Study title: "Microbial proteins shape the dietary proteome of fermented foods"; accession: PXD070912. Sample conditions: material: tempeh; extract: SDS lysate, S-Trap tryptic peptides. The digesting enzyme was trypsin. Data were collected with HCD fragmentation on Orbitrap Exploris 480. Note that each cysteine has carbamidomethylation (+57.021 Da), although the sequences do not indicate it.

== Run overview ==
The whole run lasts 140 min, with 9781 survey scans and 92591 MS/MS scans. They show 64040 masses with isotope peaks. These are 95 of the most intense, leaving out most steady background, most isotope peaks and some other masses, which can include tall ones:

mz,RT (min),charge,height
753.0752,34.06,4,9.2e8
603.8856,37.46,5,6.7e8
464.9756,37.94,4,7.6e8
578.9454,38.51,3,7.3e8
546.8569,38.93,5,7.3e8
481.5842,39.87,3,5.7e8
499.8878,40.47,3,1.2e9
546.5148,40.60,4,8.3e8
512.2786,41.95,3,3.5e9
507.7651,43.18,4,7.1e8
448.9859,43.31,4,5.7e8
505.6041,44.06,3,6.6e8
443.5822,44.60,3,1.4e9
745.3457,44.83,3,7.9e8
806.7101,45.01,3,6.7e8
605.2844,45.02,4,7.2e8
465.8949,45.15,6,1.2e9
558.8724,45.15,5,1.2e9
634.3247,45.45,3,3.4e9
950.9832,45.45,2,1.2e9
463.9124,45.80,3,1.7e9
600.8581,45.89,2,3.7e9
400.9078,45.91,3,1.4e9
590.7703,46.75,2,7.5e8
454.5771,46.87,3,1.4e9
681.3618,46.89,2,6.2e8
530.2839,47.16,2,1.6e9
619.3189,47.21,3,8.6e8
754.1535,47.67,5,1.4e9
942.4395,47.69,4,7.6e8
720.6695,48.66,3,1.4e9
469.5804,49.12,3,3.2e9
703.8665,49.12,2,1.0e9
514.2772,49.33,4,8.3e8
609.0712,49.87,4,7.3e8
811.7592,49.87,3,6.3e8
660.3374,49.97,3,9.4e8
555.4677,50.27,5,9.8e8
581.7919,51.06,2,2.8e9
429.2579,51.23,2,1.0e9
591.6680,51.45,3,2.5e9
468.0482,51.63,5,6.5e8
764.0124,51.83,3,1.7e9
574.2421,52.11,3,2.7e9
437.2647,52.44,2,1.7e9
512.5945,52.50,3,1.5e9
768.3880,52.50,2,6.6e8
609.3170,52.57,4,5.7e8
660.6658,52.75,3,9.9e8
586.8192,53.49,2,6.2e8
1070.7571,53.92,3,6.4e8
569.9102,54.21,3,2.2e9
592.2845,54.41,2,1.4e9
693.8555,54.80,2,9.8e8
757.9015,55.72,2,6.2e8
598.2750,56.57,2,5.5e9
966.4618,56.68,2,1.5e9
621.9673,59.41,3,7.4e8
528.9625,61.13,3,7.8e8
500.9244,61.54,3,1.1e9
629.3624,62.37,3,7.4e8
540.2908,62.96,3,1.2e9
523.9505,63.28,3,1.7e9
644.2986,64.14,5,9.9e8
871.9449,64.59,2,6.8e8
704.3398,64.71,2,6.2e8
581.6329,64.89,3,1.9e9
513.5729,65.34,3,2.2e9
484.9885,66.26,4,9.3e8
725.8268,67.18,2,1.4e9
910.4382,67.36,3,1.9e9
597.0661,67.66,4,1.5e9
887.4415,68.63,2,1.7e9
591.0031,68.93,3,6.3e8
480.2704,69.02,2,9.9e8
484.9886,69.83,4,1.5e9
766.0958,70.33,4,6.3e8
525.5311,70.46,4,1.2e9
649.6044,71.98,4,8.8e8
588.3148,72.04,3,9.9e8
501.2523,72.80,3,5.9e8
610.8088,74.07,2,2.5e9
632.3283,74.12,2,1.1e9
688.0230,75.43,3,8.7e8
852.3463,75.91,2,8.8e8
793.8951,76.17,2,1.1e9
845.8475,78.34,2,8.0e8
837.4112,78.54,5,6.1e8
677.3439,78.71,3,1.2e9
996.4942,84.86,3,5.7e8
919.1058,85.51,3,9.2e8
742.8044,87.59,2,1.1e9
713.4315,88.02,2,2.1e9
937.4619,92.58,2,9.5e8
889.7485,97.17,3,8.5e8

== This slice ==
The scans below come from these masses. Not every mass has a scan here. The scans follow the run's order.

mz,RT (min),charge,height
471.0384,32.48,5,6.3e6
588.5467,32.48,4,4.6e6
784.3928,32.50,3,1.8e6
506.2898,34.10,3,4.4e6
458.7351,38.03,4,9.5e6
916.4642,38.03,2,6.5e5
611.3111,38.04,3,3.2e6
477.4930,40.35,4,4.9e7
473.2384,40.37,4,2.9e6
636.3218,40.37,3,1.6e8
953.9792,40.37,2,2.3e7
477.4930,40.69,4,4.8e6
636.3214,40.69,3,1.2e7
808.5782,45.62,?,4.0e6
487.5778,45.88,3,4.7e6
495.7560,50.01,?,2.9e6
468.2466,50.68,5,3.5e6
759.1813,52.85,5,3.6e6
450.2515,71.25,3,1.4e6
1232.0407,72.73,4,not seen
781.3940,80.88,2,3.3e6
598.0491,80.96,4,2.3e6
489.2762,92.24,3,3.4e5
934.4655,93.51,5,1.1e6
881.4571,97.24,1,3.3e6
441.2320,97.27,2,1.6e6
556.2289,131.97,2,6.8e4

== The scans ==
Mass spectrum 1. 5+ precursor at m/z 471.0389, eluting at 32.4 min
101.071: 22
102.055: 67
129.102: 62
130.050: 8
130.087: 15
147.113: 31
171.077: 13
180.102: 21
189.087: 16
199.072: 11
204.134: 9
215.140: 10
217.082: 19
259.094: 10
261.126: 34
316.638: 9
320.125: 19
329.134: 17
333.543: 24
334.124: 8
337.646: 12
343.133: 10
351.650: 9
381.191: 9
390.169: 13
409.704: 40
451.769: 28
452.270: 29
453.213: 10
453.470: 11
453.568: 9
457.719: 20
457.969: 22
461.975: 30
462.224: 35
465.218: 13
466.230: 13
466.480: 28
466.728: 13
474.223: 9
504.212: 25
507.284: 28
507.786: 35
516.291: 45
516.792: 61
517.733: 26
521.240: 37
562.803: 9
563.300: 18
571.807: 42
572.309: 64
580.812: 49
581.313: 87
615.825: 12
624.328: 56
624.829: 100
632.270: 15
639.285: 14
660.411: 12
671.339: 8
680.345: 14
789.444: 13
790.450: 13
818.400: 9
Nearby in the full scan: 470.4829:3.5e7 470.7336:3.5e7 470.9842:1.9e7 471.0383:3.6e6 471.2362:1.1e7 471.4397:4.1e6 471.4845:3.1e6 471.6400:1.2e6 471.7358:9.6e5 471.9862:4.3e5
Ranking: {"VKKPFKNTMGGESEGGGGKEEGK": 0.90}
Annotated peaks:
Imm-E: 102.055
y1-H2O: 129.102
y1-NH3: 130.087
y1: 147.113
y2: 204.134
y8++: 381.191
y9++: 409.704
y4: 462.224
y10-H2O++: 465.218
y10++: 474.223
y11++: 517.733
y5-H2O: 572.309
y14++: 639.285
y9: 818.400
Probable co-eluting peptide: IM(ox)ENQSEELEEKQKK [z=4] - b2 261.126, b3 390.169, b4 504.212, b5 632.270, y6 789.444

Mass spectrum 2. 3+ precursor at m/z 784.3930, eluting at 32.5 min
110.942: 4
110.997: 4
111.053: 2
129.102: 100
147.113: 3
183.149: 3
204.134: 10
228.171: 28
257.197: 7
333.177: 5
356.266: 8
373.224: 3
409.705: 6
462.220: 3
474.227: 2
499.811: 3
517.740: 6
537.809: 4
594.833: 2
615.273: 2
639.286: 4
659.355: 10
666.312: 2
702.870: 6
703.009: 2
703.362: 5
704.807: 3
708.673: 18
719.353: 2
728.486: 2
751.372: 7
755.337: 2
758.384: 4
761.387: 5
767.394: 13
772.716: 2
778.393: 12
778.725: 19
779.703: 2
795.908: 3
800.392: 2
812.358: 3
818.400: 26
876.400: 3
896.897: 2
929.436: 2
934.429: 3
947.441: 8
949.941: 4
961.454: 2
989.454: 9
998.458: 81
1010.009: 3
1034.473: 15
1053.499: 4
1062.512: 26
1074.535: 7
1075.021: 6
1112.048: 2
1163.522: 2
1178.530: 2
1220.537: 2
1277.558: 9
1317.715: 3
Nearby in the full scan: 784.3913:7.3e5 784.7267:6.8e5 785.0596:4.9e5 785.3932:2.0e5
Same neutral mass as scan 1, in a different charge state and at about the same time. The peaks in common include that scan's y1, y2, y4, y9, y9++, y10++, y11++ and y14++.
Ranking: {"VKKPFKNTMGGESEGGGGKEEGK": 0.99}
Annotated peaks:
y1-H2O: 129.102
y1: 147.113
y2: 204.134
b2: 228.171
int. KK: 257.197
y3: 333.177
b3: 356.266
int. KPF: 373.224
y9++: 409.705
y4: 462.220
y10++: 474.227
y11++: 517.740
b9++: 537.809
b11++: 594.833
y14++: 639.286
b12++: 659.355
b13++: 702.870
y15++: 704.807
y21+++: 708.673
int. PFKNTM: 719.353
b6: 728.486
y22+++: 751.372
y16++: 755.337
b14-H2O++: 758.384
y8: 761.387
b14++: 767.394
p-H2O+++: 778.393
p-NH3+++: 778.725
b15++: 795.908
y9-H2O: 800.392
y17++: 812.358
y9: 818.400
y18++: 876.400
y10-H2O: 929.436
y10: 947.441
y19++: 949.941
y20-H2O++: 989.454
y20++: 998.458
b20++: 1010.009
y11: 1034.473
y21-H2O++: 1053.499
y21++: 1062.512
b21++: 1074.535
y12: 1163.522
y13: 1220.537
y14: 1277.558
b12: 1317.715

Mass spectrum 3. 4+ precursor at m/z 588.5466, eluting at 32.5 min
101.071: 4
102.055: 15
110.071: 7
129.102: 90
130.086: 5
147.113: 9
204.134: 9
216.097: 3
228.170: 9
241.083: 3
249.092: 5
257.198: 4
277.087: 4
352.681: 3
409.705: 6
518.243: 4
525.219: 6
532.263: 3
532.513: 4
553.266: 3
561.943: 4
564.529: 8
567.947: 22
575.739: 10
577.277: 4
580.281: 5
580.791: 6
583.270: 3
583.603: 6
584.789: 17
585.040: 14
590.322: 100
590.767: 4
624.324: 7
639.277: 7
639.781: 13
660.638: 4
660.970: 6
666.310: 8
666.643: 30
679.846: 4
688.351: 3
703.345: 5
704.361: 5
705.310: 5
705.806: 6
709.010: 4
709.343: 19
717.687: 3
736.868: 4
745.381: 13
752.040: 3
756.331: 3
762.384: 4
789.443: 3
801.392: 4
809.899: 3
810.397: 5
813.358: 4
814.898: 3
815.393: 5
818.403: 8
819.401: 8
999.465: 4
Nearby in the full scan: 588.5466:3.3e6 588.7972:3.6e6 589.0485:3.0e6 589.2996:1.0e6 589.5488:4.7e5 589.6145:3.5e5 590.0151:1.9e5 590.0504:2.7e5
Same neutral mass as scan 2, at another charge and at about the same time. Recurring here: scan 2's b2, y1, y2, y9, y9++ and y14++.
Ranking: {"VKKPFKNTMGGESEGGGGKEEGK": 0.90}
Annotated peaks:
Imm-E: 102.055
y1-H2O: 129.102
y1-NH3: 130.086
y1: 147.113
y2: 204.134
b2: 228.170
y7++: 352.681
y9++: 409.705
y5: 590.322
y14++: 639.277
y7: 704.361
b16-H2O++: 815.393
y9: 818.403
y9 M+1: 819.401

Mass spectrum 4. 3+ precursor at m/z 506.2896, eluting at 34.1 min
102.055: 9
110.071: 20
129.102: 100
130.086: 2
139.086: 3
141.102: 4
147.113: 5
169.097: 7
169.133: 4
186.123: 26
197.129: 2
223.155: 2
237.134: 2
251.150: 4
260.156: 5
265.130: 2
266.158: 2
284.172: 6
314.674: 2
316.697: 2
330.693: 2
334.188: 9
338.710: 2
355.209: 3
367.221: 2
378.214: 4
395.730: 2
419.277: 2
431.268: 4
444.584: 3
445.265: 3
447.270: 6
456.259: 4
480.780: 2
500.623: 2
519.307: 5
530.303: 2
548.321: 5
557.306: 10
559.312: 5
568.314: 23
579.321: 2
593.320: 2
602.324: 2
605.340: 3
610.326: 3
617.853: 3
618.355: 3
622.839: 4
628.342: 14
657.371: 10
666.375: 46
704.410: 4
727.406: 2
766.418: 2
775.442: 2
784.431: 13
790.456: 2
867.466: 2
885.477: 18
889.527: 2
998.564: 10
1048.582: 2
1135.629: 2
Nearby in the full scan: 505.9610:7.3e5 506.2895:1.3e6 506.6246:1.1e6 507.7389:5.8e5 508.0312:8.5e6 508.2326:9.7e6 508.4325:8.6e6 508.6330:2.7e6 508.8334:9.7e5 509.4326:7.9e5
Ranking: {"GKPVHLTGVATTAHK": 0.99}
Annotated peaks:
Imm-H: 110.071
y1-H2O: 129.102
y1-NH3: 130.086
y1: 147.113
b2-NH3: 169.097
int. PV-CO: 169.133
b2: 186.123
int. PV: 197.129
int. VH: 237.134
b5-H2O++: 251.150
b5++: 260.156
y2: 284.172
y6++: 314.674
b6++: 316.697
int. PVH: 334.188
y3: 355.209
b7++: 367.221
b8++: 395.730
y13+++: 444.584
b9++: 445.265
int. PVHL: 447.270
y4: 456.259
b10++: 480.780
b5: 519.307
int. PVHLT: 548.321
y5: 557.306
y11-H2O++: 559.312
y11++: 568.314
int. PVHLTG: 605.340
y6-H2O: 610.326
y12++: 617.853
y12++ M+1: 618.355
y6: 628.342
y13-H2O++: 657.371
y13++: 666.375
y7: 727.406
y8-H2O: 766.418
y8: 784.431
b8: 790.456
y9-H2O: 867.466
y9: 885.477
b9: 889.527
y10: 998.564
y11: 1135.629

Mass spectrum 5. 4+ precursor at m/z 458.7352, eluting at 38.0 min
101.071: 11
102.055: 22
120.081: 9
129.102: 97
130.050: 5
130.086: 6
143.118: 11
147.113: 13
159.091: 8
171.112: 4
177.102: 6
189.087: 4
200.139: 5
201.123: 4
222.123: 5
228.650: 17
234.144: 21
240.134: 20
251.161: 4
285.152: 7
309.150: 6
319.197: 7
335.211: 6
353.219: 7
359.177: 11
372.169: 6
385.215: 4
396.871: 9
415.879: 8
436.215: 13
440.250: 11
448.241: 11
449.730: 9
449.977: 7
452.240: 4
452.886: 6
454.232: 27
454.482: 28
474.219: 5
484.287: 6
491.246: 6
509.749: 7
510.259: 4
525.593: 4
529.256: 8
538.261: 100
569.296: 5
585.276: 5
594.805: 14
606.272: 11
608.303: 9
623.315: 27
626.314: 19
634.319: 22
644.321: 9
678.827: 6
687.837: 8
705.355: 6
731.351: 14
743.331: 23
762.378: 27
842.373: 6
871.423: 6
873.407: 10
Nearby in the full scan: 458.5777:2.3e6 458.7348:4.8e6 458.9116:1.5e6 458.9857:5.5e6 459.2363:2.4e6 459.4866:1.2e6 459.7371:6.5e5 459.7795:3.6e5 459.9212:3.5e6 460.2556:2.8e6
Ranking: {"EKLSEGLGFKHDQESK": 0.99}
Annotated peaks:
Imm-Q: 101.071
a1: 102.055
Imm-F: 120.081
y1-H2O: 129.102
y1-NH3: 130.086
int. GL-CO: 143.118
y1: 147.113
int. GL: 171.112
int. LS: 201.123
y2: 234.144
b2-H2O: 240.134
b5-H2O++: 285.152
b3-H2O: 353.219
y9+++: 359.177
y6++: 372.169
y10+++: 396.871
y11+++: 415.879
y7++: 436.215
b4-H2O: 440.250
p-H2O++++: 454.232
p-NH3++++: 454.482
y4-NH3: 474.219
y4: 491.246
y8++: 509.749
y14+++: 525.593
y9-H2O++: 529.256
y9++: 538.261
b5-H2O: 569.296
y10++: 594.805
y5: 606.272
y11++: 623.315
b6-H2O: 626.314
b6: 644.321
y12-H2O++: 678.827
y12++: 687.837
y13++: 731.351
y6: 743.331
y7: 871.423
Probable co-eluting peptide: AKQGVQGAWETAK [z=3] - b2 200.139, y3 319.197, y4 448.241, b5 484.287, y5 634.319, y6 705.355, y7 762.378

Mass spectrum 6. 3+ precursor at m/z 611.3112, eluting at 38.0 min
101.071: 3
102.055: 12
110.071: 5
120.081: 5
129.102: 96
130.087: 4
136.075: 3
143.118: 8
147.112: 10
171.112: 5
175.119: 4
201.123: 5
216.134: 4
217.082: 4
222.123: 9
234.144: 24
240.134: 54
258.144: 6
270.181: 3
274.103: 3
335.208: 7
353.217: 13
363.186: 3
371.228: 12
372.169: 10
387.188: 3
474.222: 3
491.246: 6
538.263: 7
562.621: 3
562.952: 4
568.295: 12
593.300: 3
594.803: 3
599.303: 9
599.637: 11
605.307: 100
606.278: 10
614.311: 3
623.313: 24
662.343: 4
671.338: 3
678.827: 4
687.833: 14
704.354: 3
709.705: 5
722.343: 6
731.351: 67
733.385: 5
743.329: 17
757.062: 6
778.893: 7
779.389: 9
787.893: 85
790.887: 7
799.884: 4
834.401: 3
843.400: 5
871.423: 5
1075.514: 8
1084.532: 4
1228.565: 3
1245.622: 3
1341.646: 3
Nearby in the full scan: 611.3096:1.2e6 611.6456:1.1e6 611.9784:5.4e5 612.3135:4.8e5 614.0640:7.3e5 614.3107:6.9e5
Same neutral mass as scan 5, at another charge and at about the same time. The peaks in common include that scan's y6, y6++, y7, y9++, y10++, y11++, y12++ and y13++.
Ranking: {"EKLSEGLGFKHDQESK": 0.99}
Annotated peaks:
Imm-Q: 101.071
a1: 102.055
Imm-H: 110.071
Imm-F: 120.081
y1-H2O: 129.102
y1-NH3: 130.087
int. GL-CO: 143.118
y1: 147.112
int. GL: 171.112
int. LS: 201.123
y2-H2O: 216.134
int. SE: 217.082
y2: 234.144
b2-H2O: 240.134
b2: 258.144
int. SEG: 274.103
b3-H2O: 353.217
y3: 363.186
b3: 371.228
y6++: 372.169
int. LSEG: 387.188
y4-NH3: 474.222
y4: 491.246
y9++: 538.263
y15+++: 568.295
y10++: 594.803
p-H2O+++: 605.307
y11-H2O++: 614.311
y11++: 623.313
b12-H2O++: 662.343
b12++: 671.338
y12-H2O++: 678.827
y12++: 687.833
y13-H2O++: 722.343
y13++: 731.351
y6: 743.329
y14-H2O++: 778.893
y14-H2O++ M+1: 779.389
y14++: 787.893
b14-H2O++: 790.887
b15-H2O++: 834.401
b15++: 843.400
y7: 871.423
y9: 1075.514
y11: 1245.622

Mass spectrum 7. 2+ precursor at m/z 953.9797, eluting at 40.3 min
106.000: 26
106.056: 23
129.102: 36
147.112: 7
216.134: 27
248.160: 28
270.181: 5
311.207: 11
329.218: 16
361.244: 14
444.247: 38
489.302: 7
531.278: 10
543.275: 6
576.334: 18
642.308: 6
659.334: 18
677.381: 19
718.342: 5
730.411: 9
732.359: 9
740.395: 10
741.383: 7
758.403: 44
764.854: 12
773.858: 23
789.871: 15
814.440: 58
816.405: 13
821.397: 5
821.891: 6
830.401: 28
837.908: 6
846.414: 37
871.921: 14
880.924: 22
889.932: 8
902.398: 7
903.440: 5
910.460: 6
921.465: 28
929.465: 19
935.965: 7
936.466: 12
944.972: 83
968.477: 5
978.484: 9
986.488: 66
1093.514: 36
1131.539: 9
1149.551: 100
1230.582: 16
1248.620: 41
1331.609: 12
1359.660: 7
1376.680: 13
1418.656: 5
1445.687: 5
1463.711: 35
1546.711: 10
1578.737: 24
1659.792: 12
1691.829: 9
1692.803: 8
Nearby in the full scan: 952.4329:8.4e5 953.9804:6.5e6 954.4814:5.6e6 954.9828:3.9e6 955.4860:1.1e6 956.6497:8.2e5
Ranking: {"SKLDSQVYGDHTSQITK": 0.99}
Annotated peaks:
y1-H2O: 129.102
y1: 147.112
b2: 216.134
y2: 248.160
b3-H2O: 311.207
b3: 329.218
y3: 361.244
b4: 444.247
y4: 489.302
b5: 531.278
y5: 576.334
b6-NH3: 642.308
b6: 659.334
y6: 677.381
a7: 730.411
y13++: 732.359
b7-H2O: 740.395
b7-NH3: 741.383
b7: 758.403
b14-H2O++: 764.854
b14++: 773.858
y14++: 789.871
y7: 814.440
b15-H2O++: 821.397
b15-NH3++: 821.891
b15++: 830.401
y15-NH3++: 837.908
y15++: 846.414
b16-H2O++: 871.921
b16++: 880.924
y16++: 910.460
b8: 921.465
y8: 929.465
p-H2O++: 944.972
y9-H2O: 968.477
b9: 978.484
y9: 986.488
b10: 1093.514
y10-H2O: 1131.539
y10: 1149.551
b11: 1230.582
y11: 1248.620
b12: 1331.609
y12-NH3: 1359.660
y12: 1376.680
b13: 1418.656
y13-H2O: 1445.687
y13: 1463.711
b14: 1546.711
y14: 1578.737
b15: 1659.792
y15: 1691.829

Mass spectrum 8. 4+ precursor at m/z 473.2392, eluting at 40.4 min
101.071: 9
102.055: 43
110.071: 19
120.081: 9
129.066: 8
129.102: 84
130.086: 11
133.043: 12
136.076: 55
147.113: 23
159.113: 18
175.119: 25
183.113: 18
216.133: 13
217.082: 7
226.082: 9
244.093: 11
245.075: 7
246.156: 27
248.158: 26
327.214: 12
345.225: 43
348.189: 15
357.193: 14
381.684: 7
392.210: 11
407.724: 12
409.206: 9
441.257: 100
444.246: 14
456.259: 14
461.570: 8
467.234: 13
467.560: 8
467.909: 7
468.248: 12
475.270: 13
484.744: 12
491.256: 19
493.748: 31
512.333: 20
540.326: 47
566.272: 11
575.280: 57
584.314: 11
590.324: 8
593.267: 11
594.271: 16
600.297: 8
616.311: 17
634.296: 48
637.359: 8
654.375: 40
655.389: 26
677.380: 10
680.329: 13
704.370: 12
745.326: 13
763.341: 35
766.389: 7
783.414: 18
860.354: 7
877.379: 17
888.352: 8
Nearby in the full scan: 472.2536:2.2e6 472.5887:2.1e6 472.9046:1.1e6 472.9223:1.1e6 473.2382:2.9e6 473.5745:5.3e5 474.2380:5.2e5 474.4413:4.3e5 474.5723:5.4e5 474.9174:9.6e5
Against scan 7, this peptide measures about 17.02 Da lighter. The peaks in common include scan 7's b2, b4, y1, y2 and y6.
Ranking: {"SKLDSQ(-nh3)VYGDHTSQITK": 0.70, "none of these": 0.30}
Annotated peaks:
Imm-Q: 101.071
Imm-H: 110.071
y1-H2O: 129.102
y1-NH3: 130.086
Imm-Y: 136.076
y1: 147.113
b2: 216.133
y2: 248.158
y7++: 407.724
b4: 444.246
y9-H2O++: 484.744
y9++: 493.748
y10-H2O++: 566.272
y10++: 575.280
y6: 677.380
y12++: 680.329

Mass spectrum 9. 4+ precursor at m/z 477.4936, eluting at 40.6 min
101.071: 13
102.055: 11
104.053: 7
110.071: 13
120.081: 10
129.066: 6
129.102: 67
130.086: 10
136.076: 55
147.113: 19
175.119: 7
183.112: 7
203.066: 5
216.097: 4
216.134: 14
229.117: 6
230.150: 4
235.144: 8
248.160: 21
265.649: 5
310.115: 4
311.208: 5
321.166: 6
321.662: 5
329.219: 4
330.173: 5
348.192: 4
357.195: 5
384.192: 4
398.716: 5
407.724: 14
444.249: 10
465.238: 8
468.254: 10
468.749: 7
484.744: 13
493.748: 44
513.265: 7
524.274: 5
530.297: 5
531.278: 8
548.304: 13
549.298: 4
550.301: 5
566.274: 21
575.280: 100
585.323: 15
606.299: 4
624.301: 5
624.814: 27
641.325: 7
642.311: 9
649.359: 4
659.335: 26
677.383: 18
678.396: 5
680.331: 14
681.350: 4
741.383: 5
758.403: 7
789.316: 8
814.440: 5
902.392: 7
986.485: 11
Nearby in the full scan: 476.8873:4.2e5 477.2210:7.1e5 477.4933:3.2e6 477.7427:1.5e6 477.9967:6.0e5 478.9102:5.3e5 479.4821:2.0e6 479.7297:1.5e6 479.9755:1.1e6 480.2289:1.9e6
The same neutral mass as scan 7, in a different charge state and at about the same time. Recurring here: that scan's b5, b6, b7, y1, y2, y6, y7 and y9.
Ranking: {"SKLDSQVYGDHTSQITK": 0.99}
Annotated peaks:
Imm-Q: 101.071
Imm-H: 110.071
y1-H2O: 129.102
y1-NH3: 130.086
Imm-Y: 136.076
y1: 147.113
int. DS: 203.066
int. SQ: 216.097
b2: 216.134
int. LD: 229.117
y2-H2O: 230.150
y2: 248.160
int. GDH: 310.115
b3-H2O: 311.208
b6-H2O++: 321.166
b6-NH3++: 321.662
b3: 329.219
b6++: 330.173
y7-H2O++: 398.716
y7++: 407.724
b4: 444.249
y8++: 465.238
y9-H2O++: 484.744
y9++: 493.748
b5-H2O: 513.265
b5: 531.278
y10-H2O++: 566.274
y10++: 575.280
y11++: 624.814
b6-H2O: 641.325
b6-NH3: 642.311
b6: 659.335
y6: 677.383
y12-NH3++: 680.331
b7-NH3: 741.383
b7: 758.403
y7: 814.440
y9: 986.485

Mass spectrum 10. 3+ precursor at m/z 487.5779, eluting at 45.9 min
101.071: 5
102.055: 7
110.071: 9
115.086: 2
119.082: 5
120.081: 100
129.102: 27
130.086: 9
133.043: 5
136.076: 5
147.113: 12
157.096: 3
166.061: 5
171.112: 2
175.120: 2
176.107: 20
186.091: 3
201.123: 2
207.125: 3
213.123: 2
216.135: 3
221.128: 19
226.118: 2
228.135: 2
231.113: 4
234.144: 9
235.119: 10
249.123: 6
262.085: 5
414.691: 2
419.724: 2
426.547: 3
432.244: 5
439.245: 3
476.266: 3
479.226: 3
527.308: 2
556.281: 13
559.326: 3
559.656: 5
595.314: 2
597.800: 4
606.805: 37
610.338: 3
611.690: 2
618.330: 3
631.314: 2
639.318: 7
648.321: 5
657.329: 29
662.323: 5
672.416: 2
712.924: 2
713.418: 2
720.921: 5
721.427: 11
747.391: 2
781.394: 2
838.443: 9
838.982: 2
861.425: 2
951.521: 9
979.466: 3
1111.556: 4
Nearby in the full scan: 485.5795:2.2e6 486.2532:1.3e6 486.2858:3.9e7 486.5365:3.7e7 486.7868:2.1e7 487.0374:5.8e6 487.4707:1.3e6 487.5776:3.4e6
Ranking: {"FTTCLSRYPTSK": 0.99}
Annotated peaks:
Imm-F: 120.081
y1-H2O: 129.102
y1-NH3: 130.086
Imm-C(cam): 133.043
Imm-Y: 136.076
y1: 147.113
int. LS: 201.123
y2-H2O: 216.135
a2: 221.128
b2-H2O: 231.113
y2: 234.144
b2: 249.123
int. TC: 262.085
y7++: 419.724
y4: 432.244
y8++: 476.266
y9++: 556.281
y5: 595.314
y10-H2O++: 597.800
y10++: 606.805
y11-H2O++: 648.321
y11++: 657.329
y7: 838.443
y8: 951.521
y9: 1111.556

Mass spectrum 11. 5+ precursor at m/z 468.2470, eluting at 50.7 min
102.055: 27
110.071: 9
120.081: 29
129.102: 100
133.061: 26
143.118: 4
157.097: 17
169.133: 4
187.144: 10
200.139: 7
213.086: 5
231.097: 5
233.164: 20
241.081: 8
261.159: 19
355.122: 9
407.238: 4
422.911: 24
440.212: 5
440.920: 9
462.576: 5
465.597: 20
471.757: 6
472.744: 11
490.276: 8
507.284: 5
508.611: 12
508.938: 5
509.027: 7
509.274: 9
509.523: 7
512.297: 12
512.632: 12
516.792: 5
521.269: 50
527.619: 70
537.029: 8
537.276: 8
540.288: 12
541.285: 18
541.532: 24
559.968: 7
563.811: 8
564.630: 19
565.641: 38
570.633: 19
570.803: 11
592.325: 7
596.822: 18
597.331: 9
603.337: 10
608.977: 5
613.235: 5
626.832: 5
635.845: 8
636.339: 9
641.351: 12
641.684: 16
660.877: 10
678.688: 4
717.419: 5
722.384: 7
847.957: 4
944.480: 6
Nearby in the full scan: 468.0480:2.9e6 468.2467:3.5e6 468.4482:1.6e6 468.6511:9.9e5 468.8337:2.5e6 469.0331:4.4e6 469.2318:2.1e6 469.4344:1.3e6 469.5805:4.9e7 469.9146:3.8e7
Ranking: none found

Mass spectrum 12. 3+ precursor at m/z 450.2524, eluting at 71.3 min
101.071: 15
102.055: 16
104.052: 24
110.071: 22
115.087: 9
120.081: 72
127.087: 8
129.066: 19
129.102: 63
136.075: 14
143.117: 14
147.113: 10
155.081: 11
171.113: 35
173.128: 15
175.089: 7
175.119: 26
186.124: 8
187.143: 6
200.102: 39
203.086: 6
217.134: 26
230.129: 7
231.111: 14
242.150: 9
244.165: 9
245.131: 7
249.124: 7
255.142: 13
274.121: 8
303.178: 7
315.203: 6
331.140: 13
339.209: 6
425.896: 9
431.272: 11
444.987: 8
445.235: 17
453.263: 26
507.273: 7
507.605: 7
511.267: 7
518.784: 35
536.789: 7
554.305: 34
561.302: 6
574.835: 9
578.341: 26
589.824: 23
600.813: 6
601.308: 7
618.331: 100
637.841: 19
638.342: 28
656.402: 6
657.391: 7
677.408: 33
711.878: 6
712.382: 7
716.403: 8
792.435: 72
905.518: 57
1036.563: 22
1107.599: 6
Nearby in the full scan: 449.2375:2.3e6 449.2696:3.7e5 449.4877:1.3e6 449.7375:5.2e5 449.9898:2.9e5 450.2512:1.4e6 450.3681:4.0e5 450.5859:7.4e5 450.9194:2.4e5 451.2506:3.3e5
Ranking: {"IGAAMLDVFKQR": 0.99}
Annotated peaks:
Imm-Q: 101.071
Imm-M: 104.052
Imm-F: 120.081
int. GA: 129.066
a2: 143.117
b2: 171.113
int. AM-CO: 175.089
y1: 175.119
int. GAA: 200.102
int. AM: 203.086
b3: 242.150
int. ML: 245.131
int. AAM: 274.121
y2: 303.178
y5++: 339.209
y3: 431.272
y7++: 453.263
y8++: 518.784
y9++: 554.305
y4: 578.341
y10++: 589.824
y11++: 618.331
y5: 677.408
y6: 792.435
y7: 905.518
y8: 1036.563
y9: 1107.599

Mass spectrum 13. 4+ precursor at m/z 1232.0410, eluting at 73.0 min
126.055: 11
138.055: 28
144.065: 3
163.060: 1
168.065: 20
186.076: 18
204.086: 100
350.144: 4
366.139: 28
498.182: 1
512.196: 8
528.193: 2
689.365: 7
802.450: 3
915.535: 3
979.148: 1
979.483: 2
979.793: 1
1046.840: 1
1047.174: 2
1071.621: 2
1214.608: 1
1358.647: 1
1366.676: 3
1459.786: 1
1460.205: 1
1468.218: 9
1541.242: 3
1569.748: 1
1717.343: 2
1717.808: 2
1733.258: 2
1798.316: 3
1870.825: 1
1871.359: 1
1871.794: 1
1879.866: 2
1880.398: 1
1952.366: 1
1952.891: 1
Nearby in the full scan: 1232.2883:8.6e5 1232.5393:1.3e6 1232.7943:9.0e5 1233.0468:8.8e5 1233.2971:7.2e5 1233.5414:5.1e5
Ranking: none found

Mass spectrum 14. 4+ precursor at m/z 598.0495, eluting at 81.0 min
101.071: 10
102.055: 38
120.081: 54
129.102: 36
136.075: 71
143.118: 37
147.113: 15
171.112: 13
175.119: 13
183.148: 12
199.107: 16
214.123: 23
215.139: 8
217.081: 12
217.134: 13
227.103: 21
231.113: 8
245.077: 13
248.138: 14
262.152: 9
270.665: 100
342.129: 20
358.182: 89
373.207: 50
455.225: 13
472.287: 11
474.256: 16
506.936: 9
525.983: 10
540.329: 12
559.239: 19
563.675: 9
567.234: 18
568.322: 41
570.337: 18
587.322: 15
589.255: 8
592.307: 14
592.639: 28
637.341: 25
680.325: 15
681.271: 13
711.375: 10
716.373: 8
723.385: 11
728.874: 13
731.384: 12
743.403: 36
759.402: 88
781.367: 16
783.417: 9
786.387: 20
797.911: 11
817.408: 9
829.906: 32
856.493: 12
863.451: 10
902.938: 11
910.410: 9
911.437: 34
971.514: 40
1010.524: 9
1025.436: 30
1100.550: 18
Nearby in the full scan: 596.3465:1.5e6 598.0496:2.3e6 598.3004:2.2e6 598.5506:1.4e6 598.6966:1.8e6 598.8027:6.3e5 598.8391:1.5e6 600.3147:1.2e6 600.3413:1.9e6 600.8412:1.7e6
Ranking: {"SRNPIYSN(deam)NFGKFFEITPEK": 0.85, "SRNPIYSNN(deam)FGKFFEITPEK": 0.10}
Positional isomers that this scan does not fully resolve.
Annotated peaks, assuming the first:
Imm-E: 102.055
Imm-F: 120.081
y1-H2O: 129.102
Imm-Y: 136.075
y1: 147.113
b3: 358.182
y3: 373.207
y4: 474.256
a5: 540.329
b5: 568.322
y12++: 728.874
b6: 731.384
y13++: 786.387
y14++: 829.906
y7: 863.451
y15++: 911.437
y8: 1010.524

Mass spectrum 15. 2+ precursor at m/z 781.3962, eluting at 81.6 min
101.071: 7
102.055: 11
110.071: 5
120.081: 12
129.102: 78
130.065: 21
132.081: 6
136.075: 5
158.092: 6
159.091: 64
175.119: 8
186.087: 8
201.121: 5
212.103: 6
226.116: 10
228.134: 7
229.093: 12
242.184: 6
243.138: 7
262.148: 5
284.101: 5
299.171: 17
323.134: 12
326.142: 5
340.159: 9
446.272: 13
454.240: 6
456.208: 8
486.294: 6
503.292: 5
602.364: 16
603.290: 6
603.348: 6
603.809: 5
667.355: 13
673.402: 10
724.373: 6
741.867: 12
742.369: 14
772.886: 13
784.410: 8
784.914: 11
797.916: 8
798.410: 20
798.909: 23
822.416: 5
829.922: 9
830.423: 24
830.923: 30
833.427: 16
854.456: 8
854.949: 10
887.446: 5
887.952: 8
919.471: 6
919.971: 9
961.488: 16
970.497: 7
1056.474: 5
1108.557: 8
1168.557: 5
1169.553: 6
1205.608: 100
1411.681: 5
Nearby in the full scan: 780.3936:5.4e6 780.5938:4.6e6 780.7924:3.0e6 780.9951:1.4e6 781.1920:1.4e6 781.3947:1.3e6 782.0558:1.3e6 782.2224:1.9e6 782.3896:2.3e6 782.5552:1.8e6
Ranking: {"NNKPFQCAGVALSR": 0.99}
Annotated peaks:
Imm-Q: 101.071
Imm-F: 120.081
y1-NH3: 158.092
y1: 175.119
int. AGV: 228.134
b2: 229.093
y2: 262.148
int. AGVA: 299.171
b3-NH3: 340.159
y4: 446.272
b4: 454.240
y6: 602.364
y12++: 667.355
y7: 673.402
y13++: 724.373
p-NH3++: 772.886
y8: 833.427
y9: 961.488
y10: 1108.557
b11-H2O: 1169.553
y11: 1205.608

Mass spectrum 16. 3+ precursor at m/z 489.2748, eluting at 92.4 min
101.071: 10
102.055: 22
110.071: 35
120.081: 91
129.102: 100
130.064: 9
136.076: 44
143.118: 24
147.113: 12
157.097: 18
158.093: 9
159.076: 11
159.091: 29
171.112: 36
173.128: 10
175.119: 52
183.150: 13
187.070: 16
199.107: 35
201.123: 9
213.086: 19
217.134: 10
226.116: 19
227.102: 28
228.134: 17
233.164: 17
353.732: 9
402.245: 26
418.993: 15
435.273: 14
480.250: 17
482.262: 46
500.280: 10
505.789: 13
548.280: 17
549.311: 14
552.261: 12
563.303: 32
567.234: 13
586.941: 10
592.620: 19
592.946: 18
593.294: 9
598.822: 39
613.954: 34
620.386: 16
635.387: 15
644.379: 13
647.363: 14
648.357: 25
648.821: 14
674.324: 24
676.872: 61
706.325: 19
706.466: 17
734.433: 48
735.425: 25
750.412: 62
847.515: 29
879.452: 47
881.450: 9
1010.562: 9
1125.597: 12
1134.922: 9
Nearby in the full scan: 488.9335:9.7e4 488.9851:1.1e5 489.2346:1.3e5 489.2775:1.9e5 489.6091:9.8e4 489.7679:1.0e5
Ranking: {"IGVADYLNGFLKR": 0.99}
Annotated peaks:
Imm-F: 120.081
Imm-Y: 136.076
a2: 143.118
y1-NH3: 158.093
b2: 171.112
y1: 175.119
int. GVA: 228.134
y8++: 505.789
y9++: 563.303
y10++: 598.822
y5: 620.386
y11++: 648.357
y12++: 676.872
y6: 734.433
y7: 847.515
y8: 1010.562
y9: 1125.597

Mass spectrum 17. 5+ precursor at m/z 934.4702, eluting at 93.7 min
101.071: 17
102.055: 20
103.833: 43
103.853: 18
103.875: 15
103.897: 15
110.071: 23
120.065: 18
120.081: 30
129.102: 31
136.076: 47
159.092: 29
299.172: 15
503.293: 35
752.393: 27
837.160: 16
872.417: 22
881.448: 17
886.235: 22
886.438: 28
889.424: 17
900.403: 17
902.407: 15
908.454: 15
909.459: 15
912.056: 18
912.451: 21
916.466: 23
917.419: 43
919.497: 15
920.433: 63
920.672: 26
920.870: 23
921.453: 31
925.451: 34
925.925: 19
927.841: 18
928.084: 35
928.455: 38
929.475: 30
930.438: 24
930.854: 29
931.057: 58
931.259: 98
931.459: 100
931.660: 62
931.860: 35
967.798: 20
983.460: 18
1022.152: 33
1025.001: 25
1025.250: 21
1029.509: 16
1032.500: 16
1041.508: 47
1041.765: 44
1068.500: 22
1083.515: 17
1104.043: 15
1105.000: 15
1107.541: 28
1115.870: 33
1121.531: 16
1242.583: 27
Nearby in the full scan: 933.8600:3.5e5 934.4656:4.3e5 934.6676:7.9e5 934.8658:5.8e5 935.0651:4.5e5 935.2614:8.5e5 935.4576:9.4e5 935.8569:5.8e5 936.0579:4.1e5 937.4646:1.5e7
Ranking: unassigned

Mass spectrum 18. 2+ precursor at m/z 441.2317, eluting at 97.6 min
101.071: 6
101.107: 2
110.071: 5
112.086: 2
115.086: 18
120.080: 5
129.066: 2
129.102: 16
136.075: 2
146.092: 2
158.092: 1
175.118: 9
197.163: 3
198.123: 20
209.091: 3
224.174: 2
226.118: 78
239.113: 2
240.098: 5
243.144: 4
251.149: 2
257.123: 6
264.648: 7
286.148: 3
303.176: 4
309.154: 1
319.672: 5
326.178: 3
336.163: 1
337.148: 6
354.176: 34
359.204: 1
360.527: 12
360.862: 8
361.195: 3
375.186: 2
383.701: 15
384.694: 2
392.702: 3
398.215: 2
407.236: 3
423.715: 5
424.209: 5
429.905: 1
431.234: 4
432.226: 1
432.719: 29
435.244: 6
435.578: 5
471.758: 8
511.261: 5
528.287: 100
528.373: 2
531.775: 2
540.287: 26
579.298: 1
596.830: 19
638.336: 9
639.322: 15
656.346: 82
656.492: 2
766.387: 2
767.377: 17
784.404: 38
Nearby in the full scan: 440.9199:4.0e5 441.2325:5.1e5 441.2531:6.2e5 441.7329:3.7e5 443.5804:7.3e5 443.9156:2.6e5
Ranking: {"PQQPQQR": 0.99}
Annotated peaks:
Imm-Q: 101.071
Imm-R-NH3: 112.086
y1-NH3: 158.092
y1: 175.118
a2: 198.123
b2-NH3: 209.091
b2: 226.118
int. QQ: 257.123
y4++: 264.648
y2-NH3: 286.148
y2: 303.176
a3: 326.178
b3-H2O: 336.163
b3-NH3: 337.148
b3: 354.176
y6++: 392.702
y3: 431.234
p-H2O++: 432.226
p-NH3++: 432.719
y4-NH3: 511.261
y4: 528.287
y5-NH3: 639.322
y5: 656.346
y6-NH3: 767.377
y6: 784.404

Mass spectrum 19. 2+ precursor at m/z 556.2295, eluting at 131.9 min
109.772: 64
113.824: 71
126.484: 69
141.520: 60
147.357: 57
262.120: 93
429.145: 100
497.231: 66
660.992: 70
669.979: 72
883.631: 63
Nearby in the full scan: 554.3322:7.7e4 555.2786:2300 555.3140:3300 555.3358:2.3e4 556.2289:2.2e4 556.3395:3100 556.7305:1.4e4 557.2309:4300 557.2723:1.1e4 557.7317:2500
Ranking: {"NFCDENGQK": 0.60, "none of these": 0.40}
Annotated peaks:
b2: 262.120

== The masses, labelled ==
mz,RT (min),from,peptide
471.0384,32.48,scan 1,VKKPFKNTMGGESEGGGGKEEGK
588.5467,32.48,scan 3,VKKPFKNTMGGESEGGGGKEEGK
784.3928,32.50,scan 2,VKKPFKNTMGGESEGGGGKEEGK
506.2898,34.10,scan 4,GKPVHLTGVATTAHK
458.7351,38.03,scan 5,EKLSEGLGFKHDQESK
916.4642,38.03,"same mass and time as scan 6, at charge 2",EKLSEGLGFKHDQESK
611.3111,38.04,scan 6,EKLSEGLGFKHDQESK
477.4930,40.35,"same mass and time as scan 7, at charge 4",SKLDSQVYGDHTSQITK
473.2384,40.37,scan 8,SKLDSQ(-nh3)VYGDHTSQITK (uncertain)
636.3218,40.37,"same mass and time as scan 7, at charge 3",SKLDSQVYGDHTSQITK
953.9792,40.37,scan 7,SKLDSQVYGDHTSQITK
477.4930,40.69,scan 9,SKLDSQVYGDHTSQITK
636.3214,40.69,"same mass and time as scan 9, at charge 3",SKLDSQVYGDHTSQITK
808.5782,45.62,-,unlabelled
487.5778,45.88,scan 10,FTTCLSRYPTSK
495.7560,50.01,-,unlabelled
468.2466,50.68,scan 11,unlabelled
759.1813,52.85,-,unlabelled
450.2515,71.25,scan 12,IGAAMLDVFKQR
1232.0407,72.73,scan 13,unlabelled
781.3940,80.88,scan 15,NNKPFQCAGVALSR
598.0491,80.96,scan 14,SRNPIYSN(deam)NFGKFFEITPEK (site uncertain)
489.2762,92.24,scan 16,IGVADYLNGFLKR
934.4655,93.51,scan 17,unlabelled
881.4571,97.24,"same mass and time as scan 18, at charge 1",PQQPQQR
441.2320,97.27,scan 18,PQQPQQR
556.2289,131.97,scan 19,NFCDENGQK (uncertain)